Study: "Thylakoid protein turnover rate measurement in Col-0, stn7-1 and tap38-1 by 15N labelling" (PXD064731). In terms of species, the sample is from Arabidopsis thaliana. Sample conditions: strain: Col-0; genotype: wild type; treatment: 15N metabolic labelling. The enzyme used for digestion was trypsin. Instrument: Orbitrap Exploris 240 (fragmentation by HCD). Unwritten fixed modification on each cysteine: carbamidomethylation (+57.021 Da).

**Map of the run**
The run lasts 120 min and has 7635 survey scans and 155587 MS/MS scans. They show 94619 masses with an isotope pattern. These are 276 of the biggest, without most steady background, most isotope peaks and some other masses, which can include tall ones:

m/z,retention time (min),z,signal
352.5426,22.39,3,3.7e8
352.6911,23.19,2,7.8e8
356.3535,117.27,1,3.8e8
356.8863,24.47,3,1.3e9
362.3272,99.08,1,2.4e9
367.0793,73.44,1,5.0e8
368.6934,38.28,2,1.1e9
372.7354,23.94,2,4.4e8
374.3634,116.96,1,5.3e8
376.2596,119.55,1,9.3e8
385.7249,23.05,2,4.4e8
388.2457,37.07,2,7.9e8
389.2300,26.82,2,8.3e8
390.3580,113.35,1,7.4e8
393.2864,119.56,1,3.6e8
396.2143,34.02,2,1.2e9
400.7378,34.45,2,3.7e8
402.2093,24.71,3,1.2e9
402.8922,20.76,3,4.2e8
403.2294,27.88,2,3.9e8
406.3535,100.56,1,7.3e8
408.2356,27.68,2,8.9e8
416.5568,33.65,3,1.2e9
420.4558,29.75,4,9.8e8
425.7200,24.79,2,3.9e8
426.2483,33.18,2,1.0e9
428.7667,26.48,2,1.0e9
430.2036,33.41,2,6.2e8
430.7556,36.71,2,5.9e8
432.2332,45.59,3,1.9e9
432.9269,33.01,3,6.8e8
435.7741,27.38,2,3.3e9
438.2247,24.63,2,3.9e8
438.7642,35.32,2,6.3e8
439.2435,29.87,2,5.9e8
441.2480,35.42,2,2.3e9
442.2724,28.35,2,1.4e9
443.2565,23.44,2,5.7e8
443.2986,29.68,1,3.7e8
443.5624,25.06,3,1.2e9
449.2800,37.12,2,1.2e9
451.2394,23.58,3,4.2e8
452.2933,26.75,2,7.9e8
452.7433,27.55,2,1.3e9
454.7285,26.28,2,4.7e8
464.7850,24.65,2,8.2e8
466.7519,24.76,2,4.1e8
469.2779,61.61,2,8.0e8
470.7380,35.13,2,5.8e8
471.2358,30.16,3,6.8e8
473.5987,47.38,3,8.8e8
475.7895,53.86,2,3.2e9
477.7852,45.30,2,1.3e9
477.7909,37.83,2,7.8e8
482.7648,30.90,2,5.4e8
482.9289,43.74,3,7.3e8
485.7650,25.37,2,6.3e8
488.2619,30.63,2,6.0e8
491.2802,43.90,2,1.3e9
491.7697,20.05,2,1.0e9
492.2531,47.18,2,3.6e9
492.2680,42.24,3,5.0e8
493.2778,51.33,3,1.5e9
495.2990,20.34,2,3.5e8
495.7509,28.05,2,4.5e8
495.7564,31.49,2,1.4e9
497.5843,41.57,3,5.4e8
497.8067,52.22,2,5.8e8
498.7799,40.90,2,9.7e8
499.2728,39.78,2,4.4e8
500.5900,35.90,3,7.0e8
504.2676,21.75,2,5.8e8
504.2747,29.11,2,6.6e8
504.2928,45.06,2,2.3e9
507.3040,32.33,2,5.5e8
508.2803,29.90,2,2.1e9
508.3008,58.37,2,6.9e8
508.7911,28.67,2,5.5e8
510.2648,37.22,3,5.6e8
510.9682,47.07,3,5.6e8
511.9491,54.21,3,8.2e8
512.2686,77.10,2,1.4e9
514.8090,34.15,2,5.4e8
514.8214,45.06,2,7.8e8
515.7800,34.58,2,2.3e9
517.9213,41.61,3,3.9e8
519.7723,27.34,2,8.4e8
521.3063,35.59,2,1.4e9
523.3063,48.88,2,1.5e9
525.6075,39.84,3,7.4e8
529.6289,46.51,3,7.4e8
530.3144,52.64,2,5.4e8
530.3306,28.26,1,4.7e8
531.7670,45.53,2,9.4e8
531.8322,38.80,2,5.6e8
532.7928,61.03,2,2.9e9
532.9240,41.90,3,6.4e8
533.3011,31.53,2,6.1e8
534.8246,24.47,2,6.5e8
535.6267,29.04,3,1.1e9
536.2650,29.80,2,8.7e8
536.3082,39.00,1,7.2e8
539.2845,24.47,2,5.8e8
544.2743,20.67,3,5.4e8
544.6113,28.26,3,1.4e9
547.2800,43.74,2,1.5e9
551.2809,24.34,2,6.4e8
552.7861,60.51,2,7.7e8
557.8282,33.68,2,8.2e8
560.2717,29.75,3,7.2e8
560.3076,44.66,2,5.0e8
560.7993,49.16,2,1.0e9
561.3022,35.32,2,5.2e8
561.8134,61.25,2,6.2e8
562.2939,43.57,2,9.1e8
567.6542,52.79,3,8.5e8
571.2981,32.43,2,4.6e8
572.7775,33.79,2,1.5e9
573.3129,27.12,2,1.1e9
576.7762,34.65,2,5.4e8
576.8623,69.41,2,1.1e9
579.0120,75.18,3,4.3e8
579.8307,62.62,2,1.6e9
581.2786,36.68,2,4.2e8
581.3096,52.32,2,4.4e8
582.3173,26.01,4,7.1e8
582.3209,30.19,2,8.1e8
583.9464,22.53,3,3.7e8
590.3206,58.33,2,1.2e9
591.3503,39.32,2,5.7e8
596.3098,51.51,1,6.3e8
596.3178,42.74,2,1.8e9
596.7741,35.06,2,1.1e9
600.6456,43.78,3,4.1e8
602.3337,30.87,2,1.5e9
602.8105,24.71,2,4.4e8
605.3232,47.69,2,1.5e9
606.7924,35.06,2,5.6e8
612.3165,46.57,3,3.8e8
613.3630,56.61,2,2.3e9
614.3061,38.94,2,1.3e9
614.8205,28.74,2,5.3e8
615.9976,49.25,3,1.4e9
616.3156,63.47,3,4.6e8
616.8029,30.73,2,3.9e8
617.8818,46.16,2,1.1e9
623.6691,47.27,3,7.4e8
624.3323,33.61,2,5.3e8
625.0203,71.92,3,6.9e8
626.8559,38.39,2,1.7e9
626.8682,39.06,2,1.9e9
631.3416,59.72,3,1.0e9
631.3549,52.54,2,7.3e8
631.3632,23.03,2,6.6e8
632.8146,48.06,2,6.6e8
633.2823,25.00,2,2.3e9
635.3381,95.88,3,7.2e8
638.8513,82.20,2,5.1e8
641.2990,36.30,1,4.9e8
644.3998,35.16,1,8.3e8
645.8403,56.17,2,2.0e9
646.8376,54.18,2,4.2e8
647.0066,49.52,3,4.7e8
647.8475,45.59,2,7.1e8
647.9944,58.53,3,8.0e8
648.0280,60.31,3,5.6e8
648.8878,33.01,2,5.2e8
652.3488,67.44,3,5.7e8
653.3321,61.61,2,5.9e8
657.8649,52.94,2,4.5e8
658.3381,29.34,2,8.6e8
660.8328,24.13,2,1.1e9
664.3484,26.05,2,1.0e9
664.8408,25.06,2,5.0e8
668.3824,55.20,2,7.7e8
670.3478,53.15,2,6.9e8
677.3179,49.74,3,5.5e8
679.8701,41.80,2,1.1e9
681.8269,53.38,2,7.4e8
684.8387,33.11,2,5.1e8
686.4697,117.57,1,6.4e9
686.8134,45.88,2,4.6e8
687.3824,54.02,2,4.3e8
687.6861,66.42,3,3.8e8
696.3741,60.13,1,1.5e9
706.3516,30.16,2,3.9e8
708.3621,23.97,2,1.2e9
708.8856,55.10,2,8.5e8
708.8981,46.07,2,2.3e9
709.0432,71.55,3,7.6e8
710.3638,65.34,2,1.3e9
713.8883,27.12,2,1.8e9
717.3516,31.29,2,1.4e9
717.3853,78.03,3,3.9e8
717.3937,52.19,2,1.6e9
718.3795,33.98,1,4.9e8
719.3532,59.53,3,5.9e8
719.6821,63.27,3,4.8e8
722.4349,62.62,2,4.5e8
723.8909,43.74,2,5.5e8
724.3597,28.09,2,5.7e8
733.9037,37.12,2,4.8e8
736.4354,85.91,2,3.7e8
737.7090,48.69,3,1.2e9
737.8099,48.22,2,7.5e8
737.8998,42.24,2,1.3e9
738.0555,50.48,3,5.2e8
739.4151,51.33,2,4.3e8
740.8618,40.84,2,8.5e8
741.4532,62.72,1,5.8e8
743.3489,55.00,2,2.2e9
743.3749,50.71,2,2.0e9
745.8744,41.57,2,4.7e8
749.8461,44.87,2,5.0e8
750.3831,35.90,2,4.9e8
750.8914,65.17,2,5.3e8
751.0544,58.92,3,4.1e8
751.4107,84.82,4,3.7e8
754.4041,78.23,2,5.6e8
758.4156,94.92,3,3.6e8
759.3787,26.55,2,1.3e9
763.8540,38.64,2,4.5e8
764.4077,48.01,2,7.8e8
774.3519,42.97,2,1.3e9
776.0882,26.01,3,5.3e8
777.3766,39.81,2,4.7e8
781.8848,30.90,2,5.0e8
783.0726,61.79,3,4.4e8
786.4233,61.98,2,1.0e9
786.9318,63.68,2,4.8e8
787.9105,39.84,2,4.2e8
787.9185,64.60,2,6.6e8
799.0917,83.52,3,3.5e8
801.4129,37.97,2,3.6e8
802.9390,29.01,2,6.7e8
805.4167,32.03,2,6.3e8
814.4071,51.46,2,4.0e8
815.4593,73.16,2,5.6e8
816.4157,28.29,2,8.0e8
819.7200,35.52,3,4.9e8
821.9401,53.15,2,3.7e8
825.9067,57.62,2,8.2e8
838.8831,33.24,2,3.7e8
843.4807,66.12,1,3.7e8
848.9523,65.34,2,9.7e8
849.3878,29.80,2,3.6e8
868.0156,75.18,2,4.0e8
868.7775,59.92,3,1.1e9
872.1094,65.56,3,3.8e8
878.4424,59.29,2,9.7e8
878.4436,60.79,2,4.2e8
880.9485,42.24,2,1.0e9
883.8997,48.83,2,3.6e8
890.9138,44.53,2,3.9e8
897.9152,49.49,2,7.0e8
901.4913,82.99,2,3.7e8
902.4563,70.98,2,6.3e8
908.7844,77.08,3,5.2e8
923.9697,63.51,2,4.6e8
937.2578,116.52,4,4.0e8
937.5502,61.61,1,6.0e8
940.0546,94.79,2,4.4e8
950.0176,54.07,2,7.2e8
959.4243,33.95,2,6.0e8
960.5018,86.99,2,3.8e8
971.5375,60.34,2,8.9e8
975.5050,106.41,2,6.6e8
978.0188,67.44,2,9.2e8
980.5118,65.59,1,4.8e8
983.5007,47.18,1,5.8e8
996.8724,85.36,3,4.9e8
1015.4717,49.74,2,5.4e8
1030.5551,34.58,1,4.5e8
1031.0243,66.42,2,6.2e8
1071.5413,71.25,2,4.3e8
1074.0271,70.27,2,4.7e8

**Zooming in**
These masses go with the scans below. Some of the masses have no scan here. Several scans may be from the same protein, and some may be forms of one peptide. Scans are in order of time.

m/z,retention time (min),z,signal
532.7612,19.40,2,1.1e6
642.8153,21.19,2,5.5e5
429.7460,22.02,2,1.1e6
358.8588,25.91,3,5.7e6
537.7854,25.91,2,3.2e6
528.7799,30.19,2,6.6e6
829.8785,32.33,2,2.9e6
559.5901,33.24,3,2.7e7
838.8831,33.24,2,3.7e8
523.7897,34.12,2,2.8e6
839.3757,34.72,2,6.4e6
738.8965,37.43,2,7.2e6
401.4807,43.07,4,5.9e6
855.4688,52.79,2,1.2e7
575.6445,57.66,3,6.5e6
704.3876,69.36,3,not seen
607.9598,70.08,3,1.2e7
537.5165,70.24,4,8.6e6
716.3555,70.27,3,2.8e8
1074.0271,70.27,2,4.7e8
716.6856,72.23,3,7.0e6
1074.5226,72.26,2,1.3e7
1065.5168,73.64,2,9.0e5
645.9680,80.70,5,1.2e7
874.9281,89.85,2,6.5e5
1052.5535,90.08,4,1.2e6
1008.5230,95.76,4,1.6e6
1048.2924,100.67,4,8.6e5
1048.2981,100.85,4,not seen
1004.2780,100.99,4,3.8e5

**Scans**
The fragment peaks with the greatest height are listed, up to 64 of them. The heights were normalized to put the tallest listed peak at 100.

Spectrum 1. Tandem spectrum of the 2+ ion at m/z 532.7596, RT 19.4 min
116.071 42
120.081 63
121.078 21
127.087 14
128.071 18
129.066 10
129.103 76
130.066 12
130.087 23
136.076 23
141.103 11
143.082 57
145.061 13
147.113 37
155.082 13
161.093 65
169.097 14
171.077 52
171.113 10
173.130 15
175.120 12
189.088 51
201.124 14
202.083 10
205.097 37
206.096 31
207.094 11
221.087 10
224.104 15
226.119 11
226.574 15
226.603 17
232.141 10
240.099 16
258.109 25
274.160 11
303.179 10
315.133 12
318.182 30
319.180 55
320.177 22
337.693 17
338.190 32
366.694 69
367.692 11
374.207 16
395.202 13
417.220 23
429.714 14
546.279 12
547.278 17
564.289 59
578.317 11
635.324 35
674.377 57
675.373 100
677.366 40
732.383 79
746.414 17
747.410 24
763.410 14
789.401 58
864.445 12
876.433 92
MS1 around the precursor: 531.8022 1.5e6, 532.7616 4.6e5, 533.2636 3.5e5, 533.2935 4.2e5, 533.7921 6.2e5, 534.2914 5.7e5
Identified fragments: y9 = 876.43; y7 = 732.38; y7++ = 366.69; a2 = 161.09; imm F = 120.08; y5 = 564.29; y8 = 789.40; b2-H2O = 171.08; b2 = 189.09; y6 = 635.32; b3-H2O = 258.11; y4 = 417.22; int(PA) = 169.10; int(GP-CO) = 127.09; y9-H2O++ = 429.71; int(SG) = 145.06; int(GP) = 155.08; y8++ = 395.20; y1 = 175.12; b4-H2O = 315.13; int(PA-CO) = 141.10; int(GPA) = 226.12; y2 = 232.14; y3 = 303.18; int(AG) = 129.07
Call: STSGPAFNAGR 99%

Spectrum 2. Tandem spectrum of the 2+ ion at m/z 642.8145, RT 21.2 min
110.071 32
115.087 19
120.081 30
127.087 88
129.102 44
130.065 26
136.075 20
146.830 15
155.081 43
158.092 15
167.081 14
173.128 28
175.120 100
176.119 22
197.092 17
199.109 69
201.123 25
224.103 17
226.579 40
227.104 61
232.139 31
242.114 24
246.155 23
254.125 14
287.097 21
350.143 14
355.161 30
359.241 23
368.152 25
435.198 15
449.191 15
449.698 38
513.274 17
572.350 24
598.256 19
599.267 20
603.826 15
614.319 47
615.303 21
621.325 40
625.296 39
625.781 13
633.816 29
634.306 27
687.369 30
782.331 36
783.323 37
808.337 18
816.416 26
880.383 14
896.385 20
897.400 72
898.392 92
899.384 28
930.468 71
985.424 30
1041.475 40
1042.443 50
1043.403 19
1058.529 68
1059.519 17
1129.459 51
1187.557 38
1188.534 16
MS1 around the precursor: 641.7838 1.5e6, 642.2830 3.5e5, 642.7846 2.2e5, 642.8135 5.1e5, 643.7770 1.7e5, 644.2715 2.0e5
Identified fragments: y1 = 175.12; y8 = 930.47; a2 = 199.11; y9 = 1058.53; b2 = 227.10; y9-NH3 = 1041.48; y10 = 1187.56; b3 = 355.16; y6 = 687.37; precursor-H2O++ = 633.82; precursor-NH3++ = 634.31; y7 = 816.42; y5 = 572.35; y2 = 246.16; y3 = 359.24; b5 = 598.26; y1-NH3 = 158.09
Call: PEQNEDNVLAR 99%

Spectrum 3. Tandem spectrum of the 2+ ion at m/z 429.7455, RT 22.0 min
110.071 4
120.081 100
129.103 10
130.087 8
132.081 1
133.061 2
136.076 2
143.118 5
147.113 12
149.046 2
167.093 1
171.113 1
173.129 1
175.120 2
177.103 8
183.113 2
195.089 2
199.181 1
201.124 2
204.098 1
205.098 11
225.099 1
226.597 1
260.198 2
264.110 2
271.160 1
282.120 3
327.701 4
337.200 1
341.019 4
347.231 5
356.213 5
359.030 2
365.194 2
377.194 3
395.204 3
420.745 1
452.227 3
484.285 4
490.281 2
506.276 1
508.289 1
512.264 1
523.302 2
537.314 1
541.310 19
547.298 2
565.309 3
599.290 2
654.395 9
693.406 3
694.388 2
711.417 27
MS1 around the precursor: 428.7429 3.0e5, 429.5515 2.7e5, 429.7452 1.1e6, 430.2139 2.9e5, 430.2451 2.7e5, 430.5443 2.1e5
Identified fragments: imm F = 120.08; y7 = 711.42; y5 = 541.31; y1 = 147.11; b2 = 205.10; y1-H2O = 129.10; y6 = 654.40; a2 = 177.10; y1-NH3 = 130.09; y7++ = 356.21; int(GI-CO) = 143.12; y3 = 347.23; imm H = 110.07; y6++ = 327.70; y4 = 484.29; int(GHS) = 282.12; y7-H2O = 693.41; int(IGHS) = 395.20; int(SI) = 201.12; int(GH) = 195.09; int(GIGH) = 365.19; int(SI-H2O) = 183.11; y2 = 260.20; b6 = 599.29; y7-NH3 = 694.39; int(GHS-H2O) = 264.11; y5-H2O = 523.30; int(HS) = 225.10; int(GH-CO) = 167.09; y5++ = 271.16; precursor-H2O++ = 420.75; int(GI) = 171.11; int(SI-CO) = 173.13; b5 = 512.26
Call: FGIGHSIK 99%

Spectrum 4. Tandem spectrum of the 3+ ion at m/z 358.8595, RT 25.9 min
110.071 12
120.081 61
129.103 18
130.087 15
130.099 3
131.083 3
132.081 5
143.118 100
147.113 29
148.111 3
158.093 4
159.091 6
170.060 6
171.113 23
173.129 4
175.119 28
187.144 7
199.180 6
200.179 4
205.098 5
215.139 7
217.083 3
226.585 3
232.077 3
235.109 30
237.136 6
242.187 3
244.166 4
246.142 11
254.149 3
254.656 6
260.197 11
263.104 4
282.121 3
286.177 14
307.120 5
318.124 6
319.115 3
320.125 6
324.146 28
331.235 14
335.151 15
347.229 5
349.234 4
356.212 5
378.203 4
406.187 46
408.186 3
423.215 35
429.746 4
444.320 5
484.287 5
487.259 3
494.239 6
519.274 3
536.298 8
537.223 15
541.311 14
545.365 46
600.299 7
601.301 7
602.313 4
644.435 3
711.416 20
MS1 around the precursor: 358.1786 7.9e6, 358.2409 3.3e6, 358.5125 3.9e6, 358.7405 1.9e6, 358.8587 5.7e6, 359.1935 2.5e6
Relative to scan 3, the neutral mass is about 216.08 Da heavier. The peaks in common include scan 3's y1, y2, y3, y4, y5, y7 and y7++.
Identified fragments: imm F = 120.08; y1 = 147.11; y7 = 711.42; y1-H2O = 129.10; y1-NH3 = 130.09; y5 = 541.31; imm H = 110.07; y2 = 260.20; int(N(+0.98)FG) = 320.13; y7++ = 356.21; y4 = 484.29; y3 = 347.23; y8++ = 429.75; b2 = 217.08; y9++ = 487.26; b8++ = 408.19; int(GHS) = 282.12; y2-H2O = 242.19
Call: TN(+0.98)FGIGHSIK 99%

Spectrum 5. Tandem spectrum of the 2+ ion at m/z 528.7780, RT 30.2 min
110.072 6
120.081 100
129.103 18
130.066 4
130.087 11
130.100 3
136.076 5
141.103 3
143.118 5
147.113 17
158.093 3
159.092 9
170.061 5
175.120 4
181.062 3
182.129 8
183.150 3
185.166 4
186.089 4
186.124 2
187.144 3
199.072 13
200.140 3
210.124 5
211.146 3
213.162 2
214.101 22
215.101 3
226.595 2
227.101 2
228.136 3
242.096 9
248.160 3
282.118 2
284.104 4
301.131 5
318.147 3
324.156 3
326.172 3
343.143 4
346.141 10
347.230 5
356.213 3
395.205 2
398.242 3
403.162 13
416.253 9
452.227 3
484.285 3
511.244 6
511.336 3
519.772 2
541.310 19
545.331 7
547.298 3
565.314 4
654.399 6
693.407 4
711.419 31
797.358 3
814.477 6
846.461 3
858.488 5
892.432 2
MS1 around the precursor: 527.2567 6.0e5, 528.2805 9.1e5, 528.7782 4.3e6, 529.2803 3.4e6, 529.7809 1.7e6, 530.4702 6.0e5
Compared with scan 4, this peptide measures about 18.02 Da lighter. Recurring here: that scan's y1, y3, y4, y5, y7 and y7++. Moved by the same mass: that scan's b2 to 199.07.
Identified fragments: imm F = 120.08; y7 = 711.42; y5 = 541.31; y1-H2O = 129.10; y1 = 147.11; b4 = 403.16; b2 = 199.07; y1-NH3 = 130.09; b3 = 346.14; y6 = 654.40; imm H = 110.07; y8 = 858.49; y3 = 347.23; y7-H2O = 693.41; y7++ = 356.21; a3 = 318.15; int(GIG) = 228.14; y4 = 484.29; b8 = 797.36; b2-H2O = 181.06; int(GHS) = 282.12; int(IGHS) = 395.21; b9-H2O = 892.43; precursor-H2O++ = 519.77
Call: TN(-17.03)FGIGHSIK 75%

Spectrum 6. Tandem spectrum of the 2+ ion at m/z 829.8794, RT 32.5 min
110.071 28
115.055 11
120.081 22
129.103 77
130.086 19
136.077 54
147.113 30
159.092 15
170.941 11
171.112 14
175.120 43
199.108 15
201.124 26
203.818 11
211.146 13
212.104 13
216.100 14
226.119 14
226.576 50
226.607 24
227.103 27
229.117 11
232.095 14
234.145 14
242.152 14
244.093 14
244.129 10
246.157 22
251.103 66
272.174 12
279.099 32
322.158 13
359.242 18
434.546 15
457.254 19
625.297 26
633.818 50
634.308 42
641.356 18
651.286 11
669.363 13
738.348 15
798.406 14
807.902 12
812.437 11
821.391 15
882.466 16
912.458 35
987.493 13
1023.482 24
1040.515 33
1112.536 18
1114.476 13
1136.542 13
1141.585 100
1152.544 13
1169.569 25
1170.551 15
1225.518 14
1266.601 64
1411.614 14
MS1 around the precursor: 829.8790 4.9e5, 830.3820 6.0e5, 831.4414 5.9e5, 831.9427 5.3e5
Against scan 2, this peptide measures about 374.13 Da heavier. Shared peaks include that scan's y1, y2 and y3.
Identified fragments: a2 = 251.10; imm Y = 136.08; y1 = 175.12; y8 = 912.46; y9 = 1040.52; b2 = 279.10; y11-NH3++ = 625.30; y10 = 1169.57; y9-NH3 = 1023.48; y2 = 246.16; y3 = 359.24
Call: DYNPEQNED(-18.01)NVLAR 85%

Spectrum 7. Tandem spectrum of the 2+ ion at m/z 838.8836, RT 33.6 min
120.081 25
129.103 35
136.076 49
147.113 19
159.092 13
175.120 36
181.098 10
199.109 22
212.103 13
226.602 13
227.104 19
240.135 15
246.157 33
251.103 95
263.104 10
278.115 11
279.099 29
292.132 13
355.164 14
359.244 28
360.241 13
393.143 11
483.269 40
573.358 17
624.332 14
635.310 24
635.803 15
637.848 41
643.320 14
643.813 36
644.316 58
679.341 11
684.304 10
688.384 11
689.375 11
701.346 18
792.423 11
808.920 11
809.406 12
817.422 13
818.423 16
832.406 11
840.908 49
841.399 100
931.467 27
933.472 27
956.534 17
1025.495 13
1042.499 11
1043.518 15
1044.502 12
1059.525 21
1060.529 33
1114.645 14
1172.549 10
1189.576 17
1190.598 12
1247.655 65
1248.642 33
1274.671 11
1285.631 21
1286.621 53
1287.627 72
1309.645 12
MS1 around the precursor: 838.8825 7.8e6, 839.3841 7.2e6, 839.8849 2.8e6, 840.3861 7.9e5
Compared with scan 6, this peptide measures about 18.01 Da heavier. Shared peaks include scan 6's b2, y1, y2 and y3.
Identified fragments: a2 = 251.10; imm Y = 136.08; y1 = 175.12; y2 = 246.16; b2 = 279.10; y3 = 359.24; b3 = 393.14
Call: DYNPEQNEDNVLAR 90%

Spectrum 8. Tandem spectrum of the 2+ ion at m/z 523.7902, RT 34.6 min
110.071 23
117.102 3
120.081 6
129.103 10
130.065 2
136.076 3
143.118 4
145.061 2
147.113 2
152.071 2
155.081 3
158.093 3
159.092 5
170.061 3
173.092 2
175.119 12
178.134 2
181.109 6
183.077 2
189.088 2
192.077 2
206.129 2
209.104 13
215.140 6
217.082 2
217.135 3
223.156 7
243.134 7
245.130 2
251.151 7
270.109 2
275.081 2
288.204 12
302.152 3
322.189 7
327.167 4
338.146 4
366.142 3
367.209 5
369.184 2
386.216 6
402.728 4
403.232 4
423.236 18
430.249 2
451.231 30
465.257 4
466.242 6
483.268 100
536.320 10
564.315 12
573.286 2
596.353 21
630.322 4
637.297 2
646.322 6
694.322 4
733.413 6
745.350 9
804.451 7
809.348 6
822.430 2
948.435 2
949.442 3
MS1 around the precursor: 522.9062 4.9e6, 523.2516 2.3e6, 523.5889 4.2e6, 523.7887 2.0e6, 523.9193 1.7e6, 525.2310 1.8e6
Identified fragments: y5 = 483.27; b4 = 451.23; imm H = 110.07; y6 = 596.35; a4 = 423.24; int(AH) = 209.10; y1 = 175.12; b5 = 564.32; a5 = 536.32; b2 = 243.13; int(HI) = 251.15; int(HI-CO) = 223.16; int(AHI) = 322.19; y8 = 804.45; a2 = 215.14; y4 = 386.22; y7 = 733.41; y5-NH3 = 466.24; int(AH-CO) = 181.11; y7++ = 367.21; int(EAH) = 338.15; y8++ = 402.73; y1-NH3 = 158.09; int(PG) = 155.08
Call: LEAHIPPGGR 99%

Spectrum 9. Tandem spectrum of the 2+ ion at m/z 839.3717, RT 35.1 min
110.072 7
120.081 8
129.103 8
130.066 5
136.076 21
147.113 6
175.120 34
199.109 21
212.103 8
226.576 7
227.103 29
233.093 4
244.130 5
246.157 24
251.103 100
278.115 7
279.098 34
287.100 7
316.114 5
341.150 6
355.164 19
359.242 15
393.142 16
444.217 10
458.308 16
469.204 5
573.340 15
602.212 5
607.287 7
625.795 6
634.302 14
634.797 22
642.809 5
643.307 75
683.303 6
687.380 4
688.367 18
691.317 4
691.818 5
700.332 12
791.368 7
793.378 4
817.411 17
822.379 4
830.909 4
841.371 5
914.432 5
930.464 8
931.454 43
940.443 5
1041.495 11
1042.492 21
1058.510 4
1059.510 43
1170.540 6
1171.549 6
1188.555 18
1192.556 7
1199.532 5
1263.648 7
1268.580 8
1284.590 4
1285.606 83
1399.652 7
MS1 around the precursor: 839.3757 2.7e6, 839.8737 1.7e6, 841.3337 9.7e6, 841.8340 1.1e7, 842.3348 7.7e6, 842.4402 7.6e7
Relative to scan 7, the neutral mass is about 0.98 Da heavier. Shared peaks include that scan's b2, b3, y1, y2 and y3.
Identified fragments: a2 = 251.10; y11 = 1285.61; y11++ = 643.31; y9 = 1059.51; y8 = 931.45; b2 = 279.10; y1 = 175.12; int(PE) = 227.10; y2 = 246.16; y11-NH3++ = 634.80; int(PE-CO) = 199.11; imm Y = 136.08; y9-NH3 = 1042.49; int(PEQ) = 355.16; y6 = 688.37; y10 = 1188.56; y7 = 817.41; b3 = 393.14; y4 = 458.31; y3 = 359.24; y5 = 573.34; y11-H2O++ = 634.30; y12++ = 700.33; y9-H2O = 1041.50; int(NP) = 212.10; y11-NH3 = 1268.58; int(YN) = 278.12; y12 = 1399.65; y10-H2O iso1 = 1171.55; y10-H2O = 1170.54; int(NPE) = 341.15; b5-NH3 = 602.21; int(NPEQ) = 469.20; y8-NH3 = 914.43; y12-NH3++ = 691.82; y12-H2O++ = 691.32
Call: DYNPEQNEDN(+0.98)VLAR 99%

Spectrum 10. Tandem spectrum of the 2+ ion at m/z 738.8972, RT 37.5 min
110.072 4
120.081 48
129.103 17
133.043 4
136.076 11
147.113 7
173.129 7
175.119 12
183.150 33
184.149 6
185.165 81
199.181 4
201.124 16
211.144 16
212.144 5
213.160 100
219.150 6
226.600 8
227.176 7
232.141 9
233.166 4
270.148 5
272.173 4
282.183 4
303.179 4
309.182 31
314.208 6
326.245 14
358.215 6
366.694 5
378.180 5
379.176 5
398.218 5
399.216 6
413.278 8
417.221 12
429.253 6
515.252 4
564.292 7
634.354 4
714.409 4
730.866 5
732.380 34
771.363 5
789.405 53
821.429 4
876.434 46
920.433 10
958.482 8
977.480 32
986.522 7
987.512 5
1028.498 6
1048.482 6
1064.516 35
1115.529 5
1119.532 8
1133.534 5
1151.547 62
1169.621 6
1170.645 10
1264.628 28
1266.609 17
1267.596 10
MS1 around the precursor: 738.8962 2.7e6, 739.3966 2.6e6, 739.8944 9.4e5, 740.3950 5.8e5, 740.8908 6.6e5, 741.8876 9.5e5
Against scan 1, this peptide measures about 412.28 Da heavier. The peaks in common include scan 1's y2, y3, y4, y5, y7, y7++, y8 and y9.
Identified fragments: b2 = 213.16; a2 = 185.17; y12 = 1151.55; y8 = 789.41; imm F = 120.08; y9 = 876.43; y11 = 1064.52; y7 = 732.38; y10 = 977.48; y13 = 1264.63; int(LS) = 201.12; b3 = 326.25; y4 = 417.22; y1 = 175.12; y2 = 232.14; b4 = 413.28; y5 = 564.29; int(LS-CO) = 173.13; int(LL) = 227.18; int(LLS) = 314.21; y12-H2O = 1133.53; y7++ = 366.69; int(LL-CO) = 199.18; y3 = 303.18
Call: VLLSSTSGPAFNAGR 99%

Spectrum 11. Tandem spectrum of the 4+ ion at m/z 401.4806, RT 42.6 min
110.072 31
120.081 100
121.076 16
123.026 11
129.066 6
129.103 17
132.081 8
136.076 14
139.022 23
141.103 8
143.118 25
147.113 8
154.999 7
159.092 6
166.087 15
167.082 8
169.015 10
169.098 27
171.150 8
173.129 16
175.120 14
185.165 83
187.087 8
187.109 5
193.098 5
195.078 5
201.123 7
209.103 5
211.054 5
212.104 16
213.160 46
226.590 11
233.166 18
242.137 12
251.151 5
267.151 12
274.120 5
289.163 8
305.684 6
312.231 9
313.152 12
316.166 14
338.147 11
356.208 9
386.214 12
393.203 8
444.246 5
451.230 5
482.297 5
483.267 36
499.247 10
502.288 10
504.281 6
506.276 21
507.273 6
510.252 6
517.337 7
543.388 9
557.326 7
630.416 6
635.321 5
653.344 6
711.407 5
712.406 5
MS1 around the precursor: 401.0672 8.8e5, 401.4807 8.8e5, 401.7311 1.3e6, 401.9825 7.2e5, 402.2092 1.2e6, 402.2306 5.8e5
Compared with scan 8, this peptide measures about 556.33 Da heavier. Recurring here: that scan's y1, y4 and y5.
Identified fragments: y5 = 483.27; imm H = 110.07; a2 = 173.13; y1 = 175.12; y5++ = 242.14; y4 = 386.21; y3 = 289.16; b5 = 557.33; b2 = 201.12; b9++ = 504.28; b4 = 444.25
Call: SIKDLLEAHIPPGGR 99%

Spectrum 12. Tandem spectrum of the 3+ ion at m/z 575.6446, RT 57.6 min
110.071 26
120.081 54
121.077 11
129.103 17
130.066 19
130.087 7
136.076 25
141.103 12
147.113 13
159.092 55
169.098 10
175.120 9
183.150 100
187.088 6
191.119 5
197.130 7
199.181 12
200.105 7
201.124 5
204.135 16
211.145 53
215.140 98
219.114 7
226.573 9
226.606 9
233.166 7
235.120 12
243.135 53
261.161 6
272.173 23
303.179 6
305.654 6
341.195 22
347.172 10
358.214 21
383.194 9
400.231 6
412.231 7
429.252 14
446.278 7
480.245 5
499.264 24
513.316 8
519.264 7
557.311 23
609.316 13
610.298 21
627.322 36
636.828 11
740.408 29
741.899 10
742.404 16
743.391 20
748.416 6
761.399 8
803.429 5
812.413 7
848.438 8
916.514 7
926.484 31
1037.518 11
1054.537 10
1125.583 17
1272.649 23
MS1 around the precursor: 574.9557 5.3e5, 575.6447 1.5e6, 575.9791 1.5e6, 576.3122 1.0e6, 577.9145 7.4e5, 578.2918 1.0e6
Identified fragments: int(PI-CO) = 183.15; a2 = 215.14; imm W = 159.09; imm F = 120.08; int(PI) = 211.15; b2 = 243.14; y6 = 627.32; y8 = 926.48; y7 = 740.41; imm H = 110.07; y5 = 499.26; int(PIFAQ) = 557.31; y11 = 1272.65; y3 = 341.20; int(PIF) = 358.21; y6-NH3 = 610.30; int(PIFAQW) = 743.39; y1-H2O = 129.10; y10 = 1125.58; y13++ iso1 = 742.40; y2 = 204.14; int(PIFA) = 429.25; y6-H2O = 609.32; y1 = 147.11; y11++ = 636.83; y9-NH3 = 1037.52; y9 = 1054.54; y13++ = 741.90; int(FAQ) = 347.17; b13++ = 761.40; y9-NH3++ = 519.26; y1-NH3 = 130.09; int(FA) = 219.11; int(AQ) = 200.11; y4 = 412.23; int(IF-CO) = 233.17; y6-NH3++ = 305.65; int(IF) = 261.16; int(FA-CO) = 191.12
Call: IEPIFAQWIQSAHGK 99%

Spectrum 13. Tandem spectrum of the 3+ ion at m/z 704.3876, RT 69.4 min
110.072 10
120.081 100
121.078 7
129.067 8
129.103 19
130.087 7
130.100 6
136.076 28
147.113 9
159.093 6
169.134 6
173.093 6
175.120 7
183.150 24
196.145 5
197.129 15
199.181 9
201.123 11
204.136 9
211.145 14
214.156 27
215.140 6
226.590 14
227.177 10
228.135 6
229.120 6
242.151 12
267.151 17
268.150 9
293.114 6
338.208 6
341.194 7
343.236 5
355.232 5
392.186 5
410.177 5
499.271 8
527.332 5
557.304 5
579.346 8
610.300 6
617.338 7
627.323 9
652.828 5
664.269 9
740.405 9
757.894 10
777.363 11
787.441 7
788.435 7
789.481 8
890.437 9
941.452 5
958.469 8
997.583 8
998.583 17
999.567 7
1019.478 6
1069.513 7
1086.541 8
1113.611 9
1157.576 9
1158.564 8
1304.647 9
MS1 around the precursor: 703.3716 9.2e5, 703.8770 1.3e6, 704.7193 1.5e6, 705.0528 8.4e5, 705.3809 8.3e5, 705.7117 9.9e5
Compared with scan 12, the neutral mass is about 386.23 Da heavier. Recurring here: that scan's y1, y2, y3, y5, y6 and y7.
Identified fragments: imm F = 120.08; a2 = 214.16; int(PI-CO) = 183.15; y1-H2O = 129.10; int(PI) = 211.15; b2 = 242.15; int(IL) = 227.18; y13++ = 757.89; imm H = 110.07; y1 = 147.11; y10 = 1157.58; y11 = 1304.65; y7 = 740.41; int(IL-CO) = 199.18; y2 = 204.14; y6 = 627.32; b5-H2O = 579.35; y8 = 958.47; b7-H2O = 789.48; y9 = 1086.54; y5 = 499.27; y3 = 341.19; y1-NH3 = 130.09; y9-NH3 = 1069.51; y6-NH3 = 610.30; imm W = 159.09; b3-NH3 = 338.21; y8-NH3 = 941.45; b3 = 355.23; y11++ = 652.83
Call: QILIEPIFAQW(+31.99)IQSAHGK 90%

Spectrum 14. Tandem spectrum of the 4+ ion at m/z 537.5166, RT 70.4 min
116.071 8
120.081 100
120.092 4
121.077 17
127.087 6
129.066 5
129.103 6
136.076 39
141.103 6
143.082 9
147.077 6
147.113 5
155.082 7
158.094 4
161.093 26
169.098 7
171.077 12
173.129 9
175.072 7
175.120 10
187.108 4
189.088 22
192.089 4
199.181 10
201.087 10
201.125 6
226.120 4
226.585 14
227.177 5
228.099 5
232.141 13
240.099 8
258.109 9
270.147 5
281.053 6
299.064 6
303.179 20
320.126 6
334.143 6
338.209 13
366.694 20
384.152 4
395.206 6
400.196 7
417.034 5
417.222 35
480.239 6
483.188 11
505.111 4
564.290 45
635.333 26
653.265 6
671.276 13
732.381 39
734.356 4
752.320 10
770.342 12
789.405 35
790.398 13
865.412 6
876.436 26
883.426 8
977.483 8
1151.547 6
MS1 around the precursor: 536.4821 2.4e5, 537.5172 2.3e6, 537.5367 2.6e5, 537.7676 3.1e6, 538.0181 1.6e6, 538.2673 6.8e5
Compared with scan 10, this peptide measures about 670.26 Da heavier. Shared peaks include scan 10's y4, y5, y7, y7++, y8, y9, y10 and y12. Moved by the same mass: scan 10's b2 to 883.43 (b8 here).
Identified fragments: imm F = 120.08; y5 = 564.29; y7 = 732.38; imm Y = 136.08; y4 = 417.22; y8 = 789.41; y6 = 635.33; y9 = 876.44; a2 = 161.09; b2 = 189.09; y7++ = 366.69; y3 = 303.18; y2 = 232.14; b6 = 671.28; b2-H2O = 171.08; b7 = 770.34; int(YGFD) = 483.19; int(LL-CO) = 199.18; b7-H2O = 752.32; y1 = 175.12; int(LS-CO) = 173.13; b8 = 883.43; y10 = 977.48; int(SS) = 175.07; int(GP) = 155.08; y4-NH3 = 400.20; int(PA) = 169.10; y12 = 1151.55; int(LS) = 201.13; int(PA-CO) = 141.10; y8++ = 395.21; b3-H2O = 334.14; int(GFD) = 320.13; y10-H2O++ = 480.24; b8-H2O = 865.41; int(SS-CO) = 147.08; int(GP-CO) = 127.09; b6-H2O = 653.27; int(LL) = 227.18; int(AG) = 129.07; y1-NH3 = 158.09; int(GPA) = 226.12
Call: TSYGFDVLLSSTSGPAFNAGR 99%

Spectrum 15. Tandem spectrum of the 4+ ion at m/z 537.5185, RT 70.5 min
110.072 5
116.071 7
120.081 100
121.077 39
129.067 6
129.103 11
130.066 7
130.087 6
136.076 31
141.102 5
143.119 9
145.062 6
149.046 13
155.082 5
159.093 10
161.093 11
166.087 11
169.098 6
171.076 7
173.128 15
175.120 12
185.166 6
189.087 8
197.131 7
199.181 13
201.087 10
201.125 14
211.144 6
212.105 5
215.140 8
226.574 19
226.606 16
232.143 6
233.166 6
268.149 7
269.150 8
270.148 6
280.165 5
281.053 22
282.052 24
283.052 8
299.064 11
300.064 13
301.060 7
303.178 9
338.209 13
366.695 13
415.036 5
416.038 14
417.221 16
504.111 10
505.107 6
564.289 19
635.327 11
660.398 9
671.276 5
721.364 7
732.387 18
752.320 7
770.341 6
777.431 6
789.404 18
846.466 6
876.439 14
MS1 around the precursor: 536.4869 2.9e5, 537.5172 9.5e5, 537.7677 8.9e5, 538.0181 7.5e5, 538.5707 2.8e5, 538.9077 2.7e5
The same precursor as scan 14 and at about the same time. Shared peaks include scan 14's y3, y4, y5, y6, y7, y7++, y8 and y9.
Identified fragments: imm F = 120.08; imm Y = 136.08; y5 = 564.29; y8 = 789.40; y7 = 732.39; y4 = 417.22; int(LS-CO) = 173.13; y9 = 876.44; int(LS) = 201.13; y7++ = 366.70; y1 = 175.12; a2 = 161.09; y6 = 635.33; y3 = 303.18; b2 = 189.09; b7-H2O = 752.32; b2-H2O = 171.08; y2 = 232.14; int(PA) = 169.10; int(AG) = 129.07; int(SG) = 145.06; b7 = 770.34; b6 = 671.28; int(GP) = 155.08; int(PA-CO) = 141.10
Call: TSYGFDVLLSSTSGPAFNAGR 99%

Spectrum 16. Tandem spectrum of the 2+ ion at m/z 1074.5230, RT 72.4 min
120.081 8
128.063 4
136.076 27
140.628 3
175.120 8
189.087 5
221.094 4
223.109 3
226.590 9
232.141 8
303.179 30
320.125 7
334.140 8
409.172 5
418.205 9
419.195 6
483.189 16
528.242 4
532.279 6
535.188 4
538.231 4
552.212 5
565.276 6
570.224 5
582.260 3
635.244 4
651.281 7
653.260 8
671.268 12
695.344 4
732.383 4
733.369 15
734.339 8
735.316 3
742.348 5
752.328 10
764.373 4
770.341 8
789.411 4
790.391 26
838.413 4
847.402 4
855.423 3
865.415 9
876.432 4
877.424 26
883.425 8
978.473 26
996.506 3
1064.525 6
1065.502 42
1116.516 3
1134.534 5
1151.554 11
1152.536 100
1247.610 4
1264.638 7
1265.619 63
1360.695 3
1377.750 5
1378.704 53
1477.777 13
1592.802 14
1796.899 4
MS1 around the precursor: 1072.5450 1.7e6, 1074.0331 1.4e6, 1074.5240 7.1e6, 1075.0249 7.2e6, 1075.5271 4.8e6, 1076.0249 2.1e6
Relative to scan 15, the neutral mass is about 0.99 Da heavier. The peaks in common include that scan's b2, b6, b7, y1, y2 and y3. Shifted by that mass: scan 15's y4 to 418.21, y5 to 565.28, y7 to 733.37, y8 to 790.39, y9 to 877.42.
Identified fragments: y12 = 1152.54; y13 = 1265.62; y14 = 1378.70; y11 = 1065.50; y3 = 303.18; imm Y = 136.08; y10 = 978.47; y8 = 790.39; y9 = 877.42; int(YGFD) = 483.19; y7 = 733.37; y16 = 1592.80; y15 = 1477.78; b6 = 671.27; b7-H2O = 752.33; y4 = 418.21; b8-H2O = 865.42; b3-H2O = 334.14; b7 = 770.34; y2 = 232.14; imm F = 120.08; b8 = 883.43; y1 = 175.12; b6-H2O = 653.26; int(GFD) = 320.13; y5 = 565.28; int(GFDV) = 419.20; b4 = 409.17; b2 = 189.09; y12-H2O = 1134.53; a7 = 742.35; b5-H2O = 538.23; int(YG) = 221.09; y13-H2O = 1247.61; y18 = 1796.90; b9 = 996.51; y14-H2O = 1360.70
Call: TSYGFDVLLSSTSGPAFN(+0.98)AGR 99%

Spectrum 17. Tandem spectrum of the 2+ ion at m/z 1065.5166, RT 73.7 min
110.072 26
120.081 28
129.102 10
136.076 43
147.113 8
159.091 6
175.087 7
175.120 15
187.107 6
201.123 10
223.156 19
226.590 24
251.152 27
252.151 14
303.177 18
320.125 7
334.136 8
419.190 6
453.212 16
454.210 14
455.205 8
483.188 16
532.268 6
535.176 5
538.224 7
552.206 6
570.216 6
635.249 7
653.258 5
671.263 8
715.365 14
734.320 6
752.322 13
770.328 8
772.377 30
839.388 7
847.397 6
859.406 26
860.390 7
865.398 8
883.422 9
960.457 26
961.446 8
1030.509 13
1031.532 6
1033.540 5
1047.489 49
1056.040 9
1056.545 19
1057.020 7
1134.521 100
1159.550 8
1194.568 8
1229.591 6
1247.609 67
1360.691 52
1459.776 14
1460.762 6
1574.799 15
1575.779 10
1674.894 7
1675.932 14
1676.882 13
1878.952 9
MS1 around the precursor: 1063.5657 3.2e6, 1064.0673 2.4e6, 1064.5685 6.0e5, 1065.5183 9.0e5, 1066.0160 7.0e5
Compared with scan 14, the neutral mass is about 17.02 Da lighter. The peaks in common include scan 14's b6, b7, b8, y1 and y3. Moved by the same mass: that scan's y7 to 715.37, y8 to 772.38, y9 to 859.41, y10 to 960.46, y12 to 1134.52.
Identified fragments: y12 = 1134.52; y13 = 1247.61; y14 = 1360.69; y11 = 1047.49; imm Y = 136.08; y8 = 772.38; imm F = 120.08; y10 = 960.46; y9 = 859.41; y3 = 303.18; int(YGFD) = 483.19; y16 = 1574.80; y1 = 175.12; y7 = 715.37; y15 = 1459.78; b7-H2O = 752.32; int(LS) = 201.12; b8 = 883.42; b6 = 671.26; b7 = 770.33; b3-H2O = 334.14; b8-H2O = 865.40; int(GFD) = 320.13; b5-H2O = 538.22; y13-H2O = 1229.59; b6-H2O = 653.26
Call: TSYGFDVLLSSTSGPAFN(-17.03)AGR 70%

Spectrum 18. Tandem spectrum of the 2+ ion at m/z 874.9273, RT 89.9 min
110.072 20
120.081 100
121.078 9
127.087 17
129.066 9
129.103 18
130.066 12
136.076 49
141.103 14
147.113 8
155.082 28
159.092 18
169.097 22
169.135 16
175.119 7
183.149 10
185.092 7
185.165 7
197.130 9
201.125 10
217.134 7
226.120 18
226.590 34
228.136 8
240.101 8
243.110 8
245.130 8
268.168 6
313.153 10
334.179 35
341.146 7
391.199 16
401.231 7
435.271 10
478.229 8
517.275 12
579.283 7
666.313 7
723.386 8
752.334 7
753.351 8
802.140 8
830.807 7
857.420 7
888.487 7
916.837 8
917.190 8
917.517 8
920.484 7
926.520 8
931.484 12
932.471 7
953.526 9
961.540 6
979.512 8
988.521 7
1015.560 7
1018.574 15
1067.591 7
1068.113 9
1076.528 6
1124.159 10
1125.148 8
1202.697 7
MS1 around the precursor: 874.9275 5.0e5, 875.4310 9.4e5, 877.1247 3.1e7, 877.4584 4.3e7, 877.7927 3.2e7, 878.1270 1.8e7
Compared with scan 14, this peptide measures about 398.20 Da lighter. Moved by the same mass: scan 14's y7 to 334.18 (y3 here), y8 to 391.20 (y4 here), y9 to 478.23 (y5 here), y10 to 579.28 (y6 here), y12 to 753.35 (y8 here).
Identified fragments: imm F = 120.08; imm Y = 136.08; y3 = 334.18; int(GPA) = 226.12; y4 = 391.20; int(SGPA) = 313.15; y10 = 979.51; y5 = 478.23; y8 = 753.35; b7-H2O = 752.33; y7 = 666.31; y6 = 579.28
Call: TSYGFDVLLSSTSGPAF 90%

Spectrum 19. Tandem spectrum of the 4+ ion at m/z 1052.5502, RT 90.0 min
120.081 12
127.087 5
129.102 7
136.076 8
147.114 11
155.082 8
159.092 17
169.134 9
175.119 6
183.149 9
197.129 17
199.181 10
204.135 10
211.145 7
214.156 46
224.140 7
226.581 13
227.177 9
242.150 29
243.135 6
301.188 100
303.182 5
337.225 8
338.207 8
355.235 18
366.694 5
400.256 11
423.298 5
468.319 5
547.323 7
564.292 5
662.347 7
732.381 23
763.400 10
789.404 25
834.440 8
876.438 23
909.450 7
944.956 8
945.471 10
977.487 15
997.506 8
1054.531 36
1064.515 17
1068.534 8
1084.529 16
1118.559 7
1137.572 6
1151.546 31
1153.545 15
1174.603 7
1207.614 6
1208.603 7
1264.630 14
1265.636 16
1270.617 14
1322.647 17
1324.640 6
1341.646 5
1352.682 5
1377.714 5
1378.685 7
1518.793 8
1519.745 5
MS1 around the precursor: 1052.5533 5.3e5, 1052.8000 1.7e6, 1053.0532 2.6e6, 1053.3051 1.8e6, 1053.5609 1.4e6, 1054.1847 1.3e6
Compared with scan 15, this peptide measures about 2060.13 Da heavier. Recurring here: scan 15's y1, y3, y5, y7, y7++, y8 and y9.
Identified fragments: a2 = 214.16; y12 = 1151.55; b2 = 242.15; y8 = 789.40; y7 = 732.38; y9 = 876.44; b3 = 355.24; y11 = 1064.52; imm W = 159.09; y13 iso1 = 1265.64; y10 = 977.49; y13 = 1264.63; imm F = 120.08; int(IL-CO) = 199.18; int(PI-CO) = 183.15; int(IL) = 227.18; imm Y = 136.08; b3-H2O = 337.23; b3-NH3 = 338.21; int(GP) = 155.08; b2-H2O = 224.14; int(PI) = 211.15; int(IE) = 243.14; y1 = 175.12; y14 = 1377.71; int(GP-CO) = 127.09; b4 = 468.32; y7++ = 366.69; y5 = 564.29; y3 = 303.18
Call: QILIEPIFAQWIQSAHGKTSYGFDVLLSSTSGPAFNAGR 90%

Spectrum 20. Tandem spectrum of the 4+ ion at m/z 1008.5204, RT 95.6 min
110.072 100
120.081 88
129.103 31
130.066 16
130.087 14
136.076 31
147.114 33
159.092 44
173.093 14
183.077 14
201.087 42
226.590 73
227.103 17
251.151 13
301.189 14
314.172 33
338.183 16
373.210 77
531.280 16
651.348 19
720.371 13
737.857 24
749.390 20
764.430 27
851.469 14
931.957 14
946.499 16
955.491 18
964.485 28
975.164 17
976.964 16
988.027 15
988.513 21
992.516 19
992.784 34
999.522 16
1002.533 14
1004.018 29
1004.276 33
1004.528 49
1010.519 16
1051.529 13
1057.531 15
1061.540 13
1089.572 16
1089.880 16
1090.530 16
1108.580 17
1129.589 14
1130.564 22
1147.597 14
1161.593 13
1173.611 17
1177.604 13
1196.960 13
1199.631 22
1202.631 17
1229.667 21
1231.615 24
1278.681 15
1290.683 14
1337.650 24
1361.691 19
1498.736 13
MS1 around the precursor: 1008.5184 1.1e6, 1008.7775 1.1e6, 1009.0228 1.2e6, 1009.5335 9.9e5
Identified fragments: imm H = 110.07; imm F = 120.08; y3 = 373.21; precursor-NH3++++ iso2 = 1004.53; imm W = 159.09; b2 = 201.09; y1 = 147.11; b3 = 314.17; precursor-NH3++++ iso1 = 1004.28; y1-H2O = 129.10; imm Y = 136.08; precursor-NH3++++ = 1004.02; b7 = 764.43; y22++ = 1231.62; y13++ = 737.86; y12 = 1337.65; y7 = 749.39; y24++ = 1361.69; b6 = 651.35; b17++ = 955.49; b10 = 1108.58; int(PE) = 227.10; y18++ = 1010.52; b17-H2O++ = 946.50; y2-NH3++ = 130.07; y5 = 531.28; int(ISH) = 338.18; b23++ = 1278.68; b2-H2O = 183.08; b8 = 851.47; b12-H2O = 1290.68; y1-NH3 = 130.09; a2 = 173.09; int(HL) = 251.15; b11-H2O = 1177.60
Call: EAIISHLSWASLFLGFHTLGLYVHNDVM(+15.99)LAFGTPEK picked at isotope +1 90%

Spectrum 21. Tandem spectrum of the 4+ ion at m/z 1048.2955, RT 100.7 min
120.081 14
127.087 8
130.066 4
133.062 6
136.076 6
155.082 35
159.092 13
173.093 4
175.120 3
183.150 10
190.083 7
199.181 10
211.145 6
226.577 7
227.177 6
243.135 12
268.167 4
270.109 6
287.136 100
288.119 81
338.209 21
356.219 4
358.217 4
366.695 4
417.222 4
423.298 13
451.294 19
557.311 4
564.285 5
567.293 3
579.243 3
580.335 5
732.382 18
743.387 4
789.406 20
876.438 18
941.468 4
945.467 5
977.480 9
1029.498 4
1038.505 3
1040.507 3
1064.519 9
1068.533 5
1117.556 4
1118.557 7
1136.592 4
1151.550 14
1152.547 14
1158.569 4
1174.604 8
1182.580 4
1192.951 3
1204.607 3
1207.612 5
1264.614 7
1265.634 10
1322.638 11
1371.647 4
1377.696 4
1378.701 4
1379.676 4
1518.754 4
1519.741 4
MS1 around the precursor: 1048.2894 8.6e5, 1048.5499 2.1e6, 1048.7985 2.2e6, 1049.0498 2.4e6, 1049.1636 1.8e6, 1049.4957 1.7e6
Compared with scan 19, this peptide measures about 17.02 Da lighter. Recurring here: that scan's y5, y7, y7++, y8, y9, y10, y11 and y12. Moved by the same mass: scan 19's b3 to 338.21, b4 to 451.29.
Identified fragments: int(QSA) = 287.14; b3 = 338.21; y8 = 789.41; b4 = 451.29; y7 = 732.38; y9 = 876.44; y12 iso1 = 1152.55; y12 = 1151.55; imm F = 120.08; a4 = 423.30; imm W = 159.09; y11 = 1064.52; y10 = 977.48; imm Y = 136.08; y5 = 564.29; b5 = 580.34; y4 = 417.22; y7++ = 366.70; int(LIE) = 356.22; y29-H2O++ = 1518.75; int(PIFAQ) = 557.31; int(PIF) = 358.22; int(PIFAQW) = 743.39; y1 = 175.12
Call: (-17.03)-QILIEPIFAQWIQSAHGKTSYGFDVLLSSTSGPAFNAGR 90%

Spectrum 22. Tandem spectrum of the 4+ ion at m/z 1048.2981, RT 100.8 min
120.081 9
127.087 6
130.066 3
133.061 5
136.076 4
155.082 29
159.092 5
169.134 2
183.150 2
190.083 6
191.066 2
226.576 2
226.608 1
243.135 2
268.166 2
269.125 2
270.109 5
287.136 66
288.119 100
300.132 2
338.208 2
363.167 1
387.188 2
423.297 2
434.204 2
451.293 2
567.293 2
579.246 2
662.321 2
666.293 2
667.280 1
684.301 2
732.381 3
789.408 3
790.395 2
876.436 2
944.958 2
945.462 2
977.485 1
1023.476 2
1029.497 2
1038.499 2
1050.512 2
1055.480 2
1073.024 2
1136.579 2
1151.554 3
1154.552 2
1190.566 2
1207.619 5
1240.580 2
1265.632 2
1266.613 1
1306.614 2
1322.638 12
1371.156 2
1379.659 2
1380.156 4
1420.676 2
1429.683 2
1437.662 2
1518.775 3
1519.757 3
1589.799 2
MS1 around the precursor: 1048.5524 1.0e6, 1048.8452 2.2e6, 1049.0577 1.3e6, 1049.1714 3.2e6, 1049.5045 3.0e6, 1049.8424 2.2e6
The same precursor as scan 21 and at about the same time. Recurring here: scan 21's b3, b4, y7, y8, y9, y10 and y12.
Identified fragments: imm F = 120.08; imm W = 159.09; imm Y = 136.08; y29-H2O++ = 1518.78; y7 = 732.38; y8 = 789.41; y12 = 1151.55; y9 = 876.44; b4 = 451.29; b3 = 338.21; a4 = 423.30; y10 = 977.49
Call: (-17.03)-QILIEPIFAQWIQSAHGKTSYGFDVLLSSTSGPAFNAGR 60%

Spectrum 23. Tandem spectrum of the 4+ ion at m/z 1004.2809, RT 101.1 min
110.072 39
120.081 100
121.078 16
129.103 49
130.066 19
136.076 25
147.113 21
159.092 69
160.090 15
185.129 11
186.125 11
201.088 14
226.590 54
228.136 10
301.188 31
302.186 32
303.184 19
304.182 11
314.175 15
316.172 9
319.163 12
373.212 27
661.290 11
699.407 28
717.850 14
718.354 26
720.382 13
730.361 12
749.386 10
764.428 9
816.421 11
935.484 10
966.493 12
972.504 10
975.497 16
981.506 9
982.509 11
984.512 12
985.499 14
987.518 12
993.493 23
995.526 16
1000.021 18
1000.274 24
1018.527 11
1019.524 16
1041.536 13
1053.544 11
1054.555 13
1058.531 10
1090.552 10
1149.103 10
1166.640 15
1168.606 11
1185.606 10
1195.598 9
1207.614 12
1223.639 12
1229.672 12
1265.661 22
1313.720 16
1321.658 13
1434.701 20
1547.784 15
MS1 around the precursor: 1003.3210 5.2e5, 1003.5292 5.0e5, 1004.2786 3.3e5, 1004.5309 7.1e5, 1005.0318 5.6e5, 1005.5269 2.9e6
Identified fragments: imm F = 120.08; imm W = 159.09; y1-H2O = 129.10; imm H = 110.07; y3 = 373.21; imm Y = 136.08; precursor-NH3++++ iso1 = 1000.27; y9 = 993.49; y1 = 147.11; y2-NH3++ = 130.07; precursor-NH3++++ = 1000.02; y9-H2O = 975.50; b9-H2O = 1019.52; b3 = 314.18; b2 = 201.09; y12 = 1321.66; y11 = 1207.61; y22++ = 1223.64; b19-H2O++ = 1053.54; int(AI) = 185.13; b10-H2O = 1090.55; y7 = 749.39; b11 = 1195.60; int(MLA) = 316.17; b7 = 764.43
Call: EAIISHLSWASLFLGFHTLGLYVHNDVMLAFGTPEK 90%

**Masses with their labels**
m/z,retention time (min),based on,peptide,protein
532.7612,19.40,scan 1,STSGPAFNAGR,psaB
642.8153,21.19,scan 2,PEQNEDNVLAR,psaB
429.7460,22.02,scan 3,FGIGHSIK,psaB
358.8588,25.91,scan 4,TN(+0.98)FGIGHSIK,psaB
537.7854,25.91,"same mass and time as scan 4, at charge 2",TN(+0.98)FGIGHSIK,psaB
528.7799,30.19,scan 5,TN(-17.03)FGIGHSIK (uncertain),"psaB, if the peptide is right"
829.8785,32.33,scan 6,DYNPEQNED(-18.01)NVLAR,psaB
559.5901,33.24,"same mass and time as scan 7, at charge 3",DYNPEQNEDNVLAR,psaB
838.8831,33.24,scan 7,DYNPEQNEDNVLAR,psaB
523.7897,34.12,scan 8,LEAHIPPGGR,psaB
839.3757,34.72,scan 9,DYNPEQNEDN(+0.98)VLAR,psaB
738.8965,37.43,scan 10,VLLSSTSGPAFNAGR,psaB
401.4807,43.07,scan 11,SIKDLLEAHIPPGGR,psaB
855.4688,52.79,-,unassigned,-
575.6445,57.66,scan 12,IEPIFAQWIQSAHGK,psaB
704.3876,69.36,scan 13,QILIEPIFAQW(+31.99)IQSAHGK,psaB
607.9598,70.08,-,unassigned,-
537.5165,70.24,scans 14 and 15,TSYGFDVLLSSTSGPAFNAGR,psaB
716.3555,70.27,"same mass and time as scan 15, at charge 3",TSYGFDVLLSSTSGPAFNAGR,psaB
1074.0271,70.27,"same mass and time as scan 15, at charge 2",TSYGFDVLLSSTSGPAFNAGR,psaB
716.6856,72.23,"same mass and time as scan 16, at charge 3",TSYGFDVLLSSTSGPAFN(+0.98)AGR,psaB
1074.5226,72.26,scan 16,TSYGFDVLLSSTSGPAFN(+0.98)AGR,psaB
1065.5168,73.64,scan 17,TSYGFDVLLSSTSGPAFN(-17.03)AGR (uncertain),"psaB, if the peptide is right"
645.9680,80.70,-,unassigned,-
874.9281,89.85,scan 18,TSYGFDVLLSSTSGPAF,psaB
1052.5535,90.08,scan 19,QILIEPIFAQWIQSAHGKTSYGFDVLLSSTSGPAFNAGR,psaB
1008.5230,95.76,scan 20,EAIISHLSWASLFLGFHTLGLYVHNDVM(+15.99)LAFGTPEK picked at isotope +1,psaB
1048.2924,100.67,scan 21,(-17.03)-QILIEPIFAQWIQSAHGKTSYGFDVLLSSTSGPAFNAGR,psaB
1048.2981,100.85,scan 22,(-17.03)-QILIEPIFAQWIQSAHGKTSYGFDVLLSSTSGPAFNAGR (uncertain),"psaB, if the peptide is right"
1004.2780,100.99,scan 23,EAIISHLSWASLFLGFHTLGLYVHNDVMLAFGTPEK,psaB

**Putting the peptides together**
- Scans 1, 2, 3, 4, 6, 7, 8, 9, 10, 11, 12, 13, 14, 15, 16, 18, 19, 20, 21 and 23: 14 peptides of Photosystem I P700 chlorophyll a apoprotein A2 (psaB, P56767). These scans cover residues 293-314, 397-410 and 416-490 of its 734 residues. Scans 5, 17 and 22 may belong here too.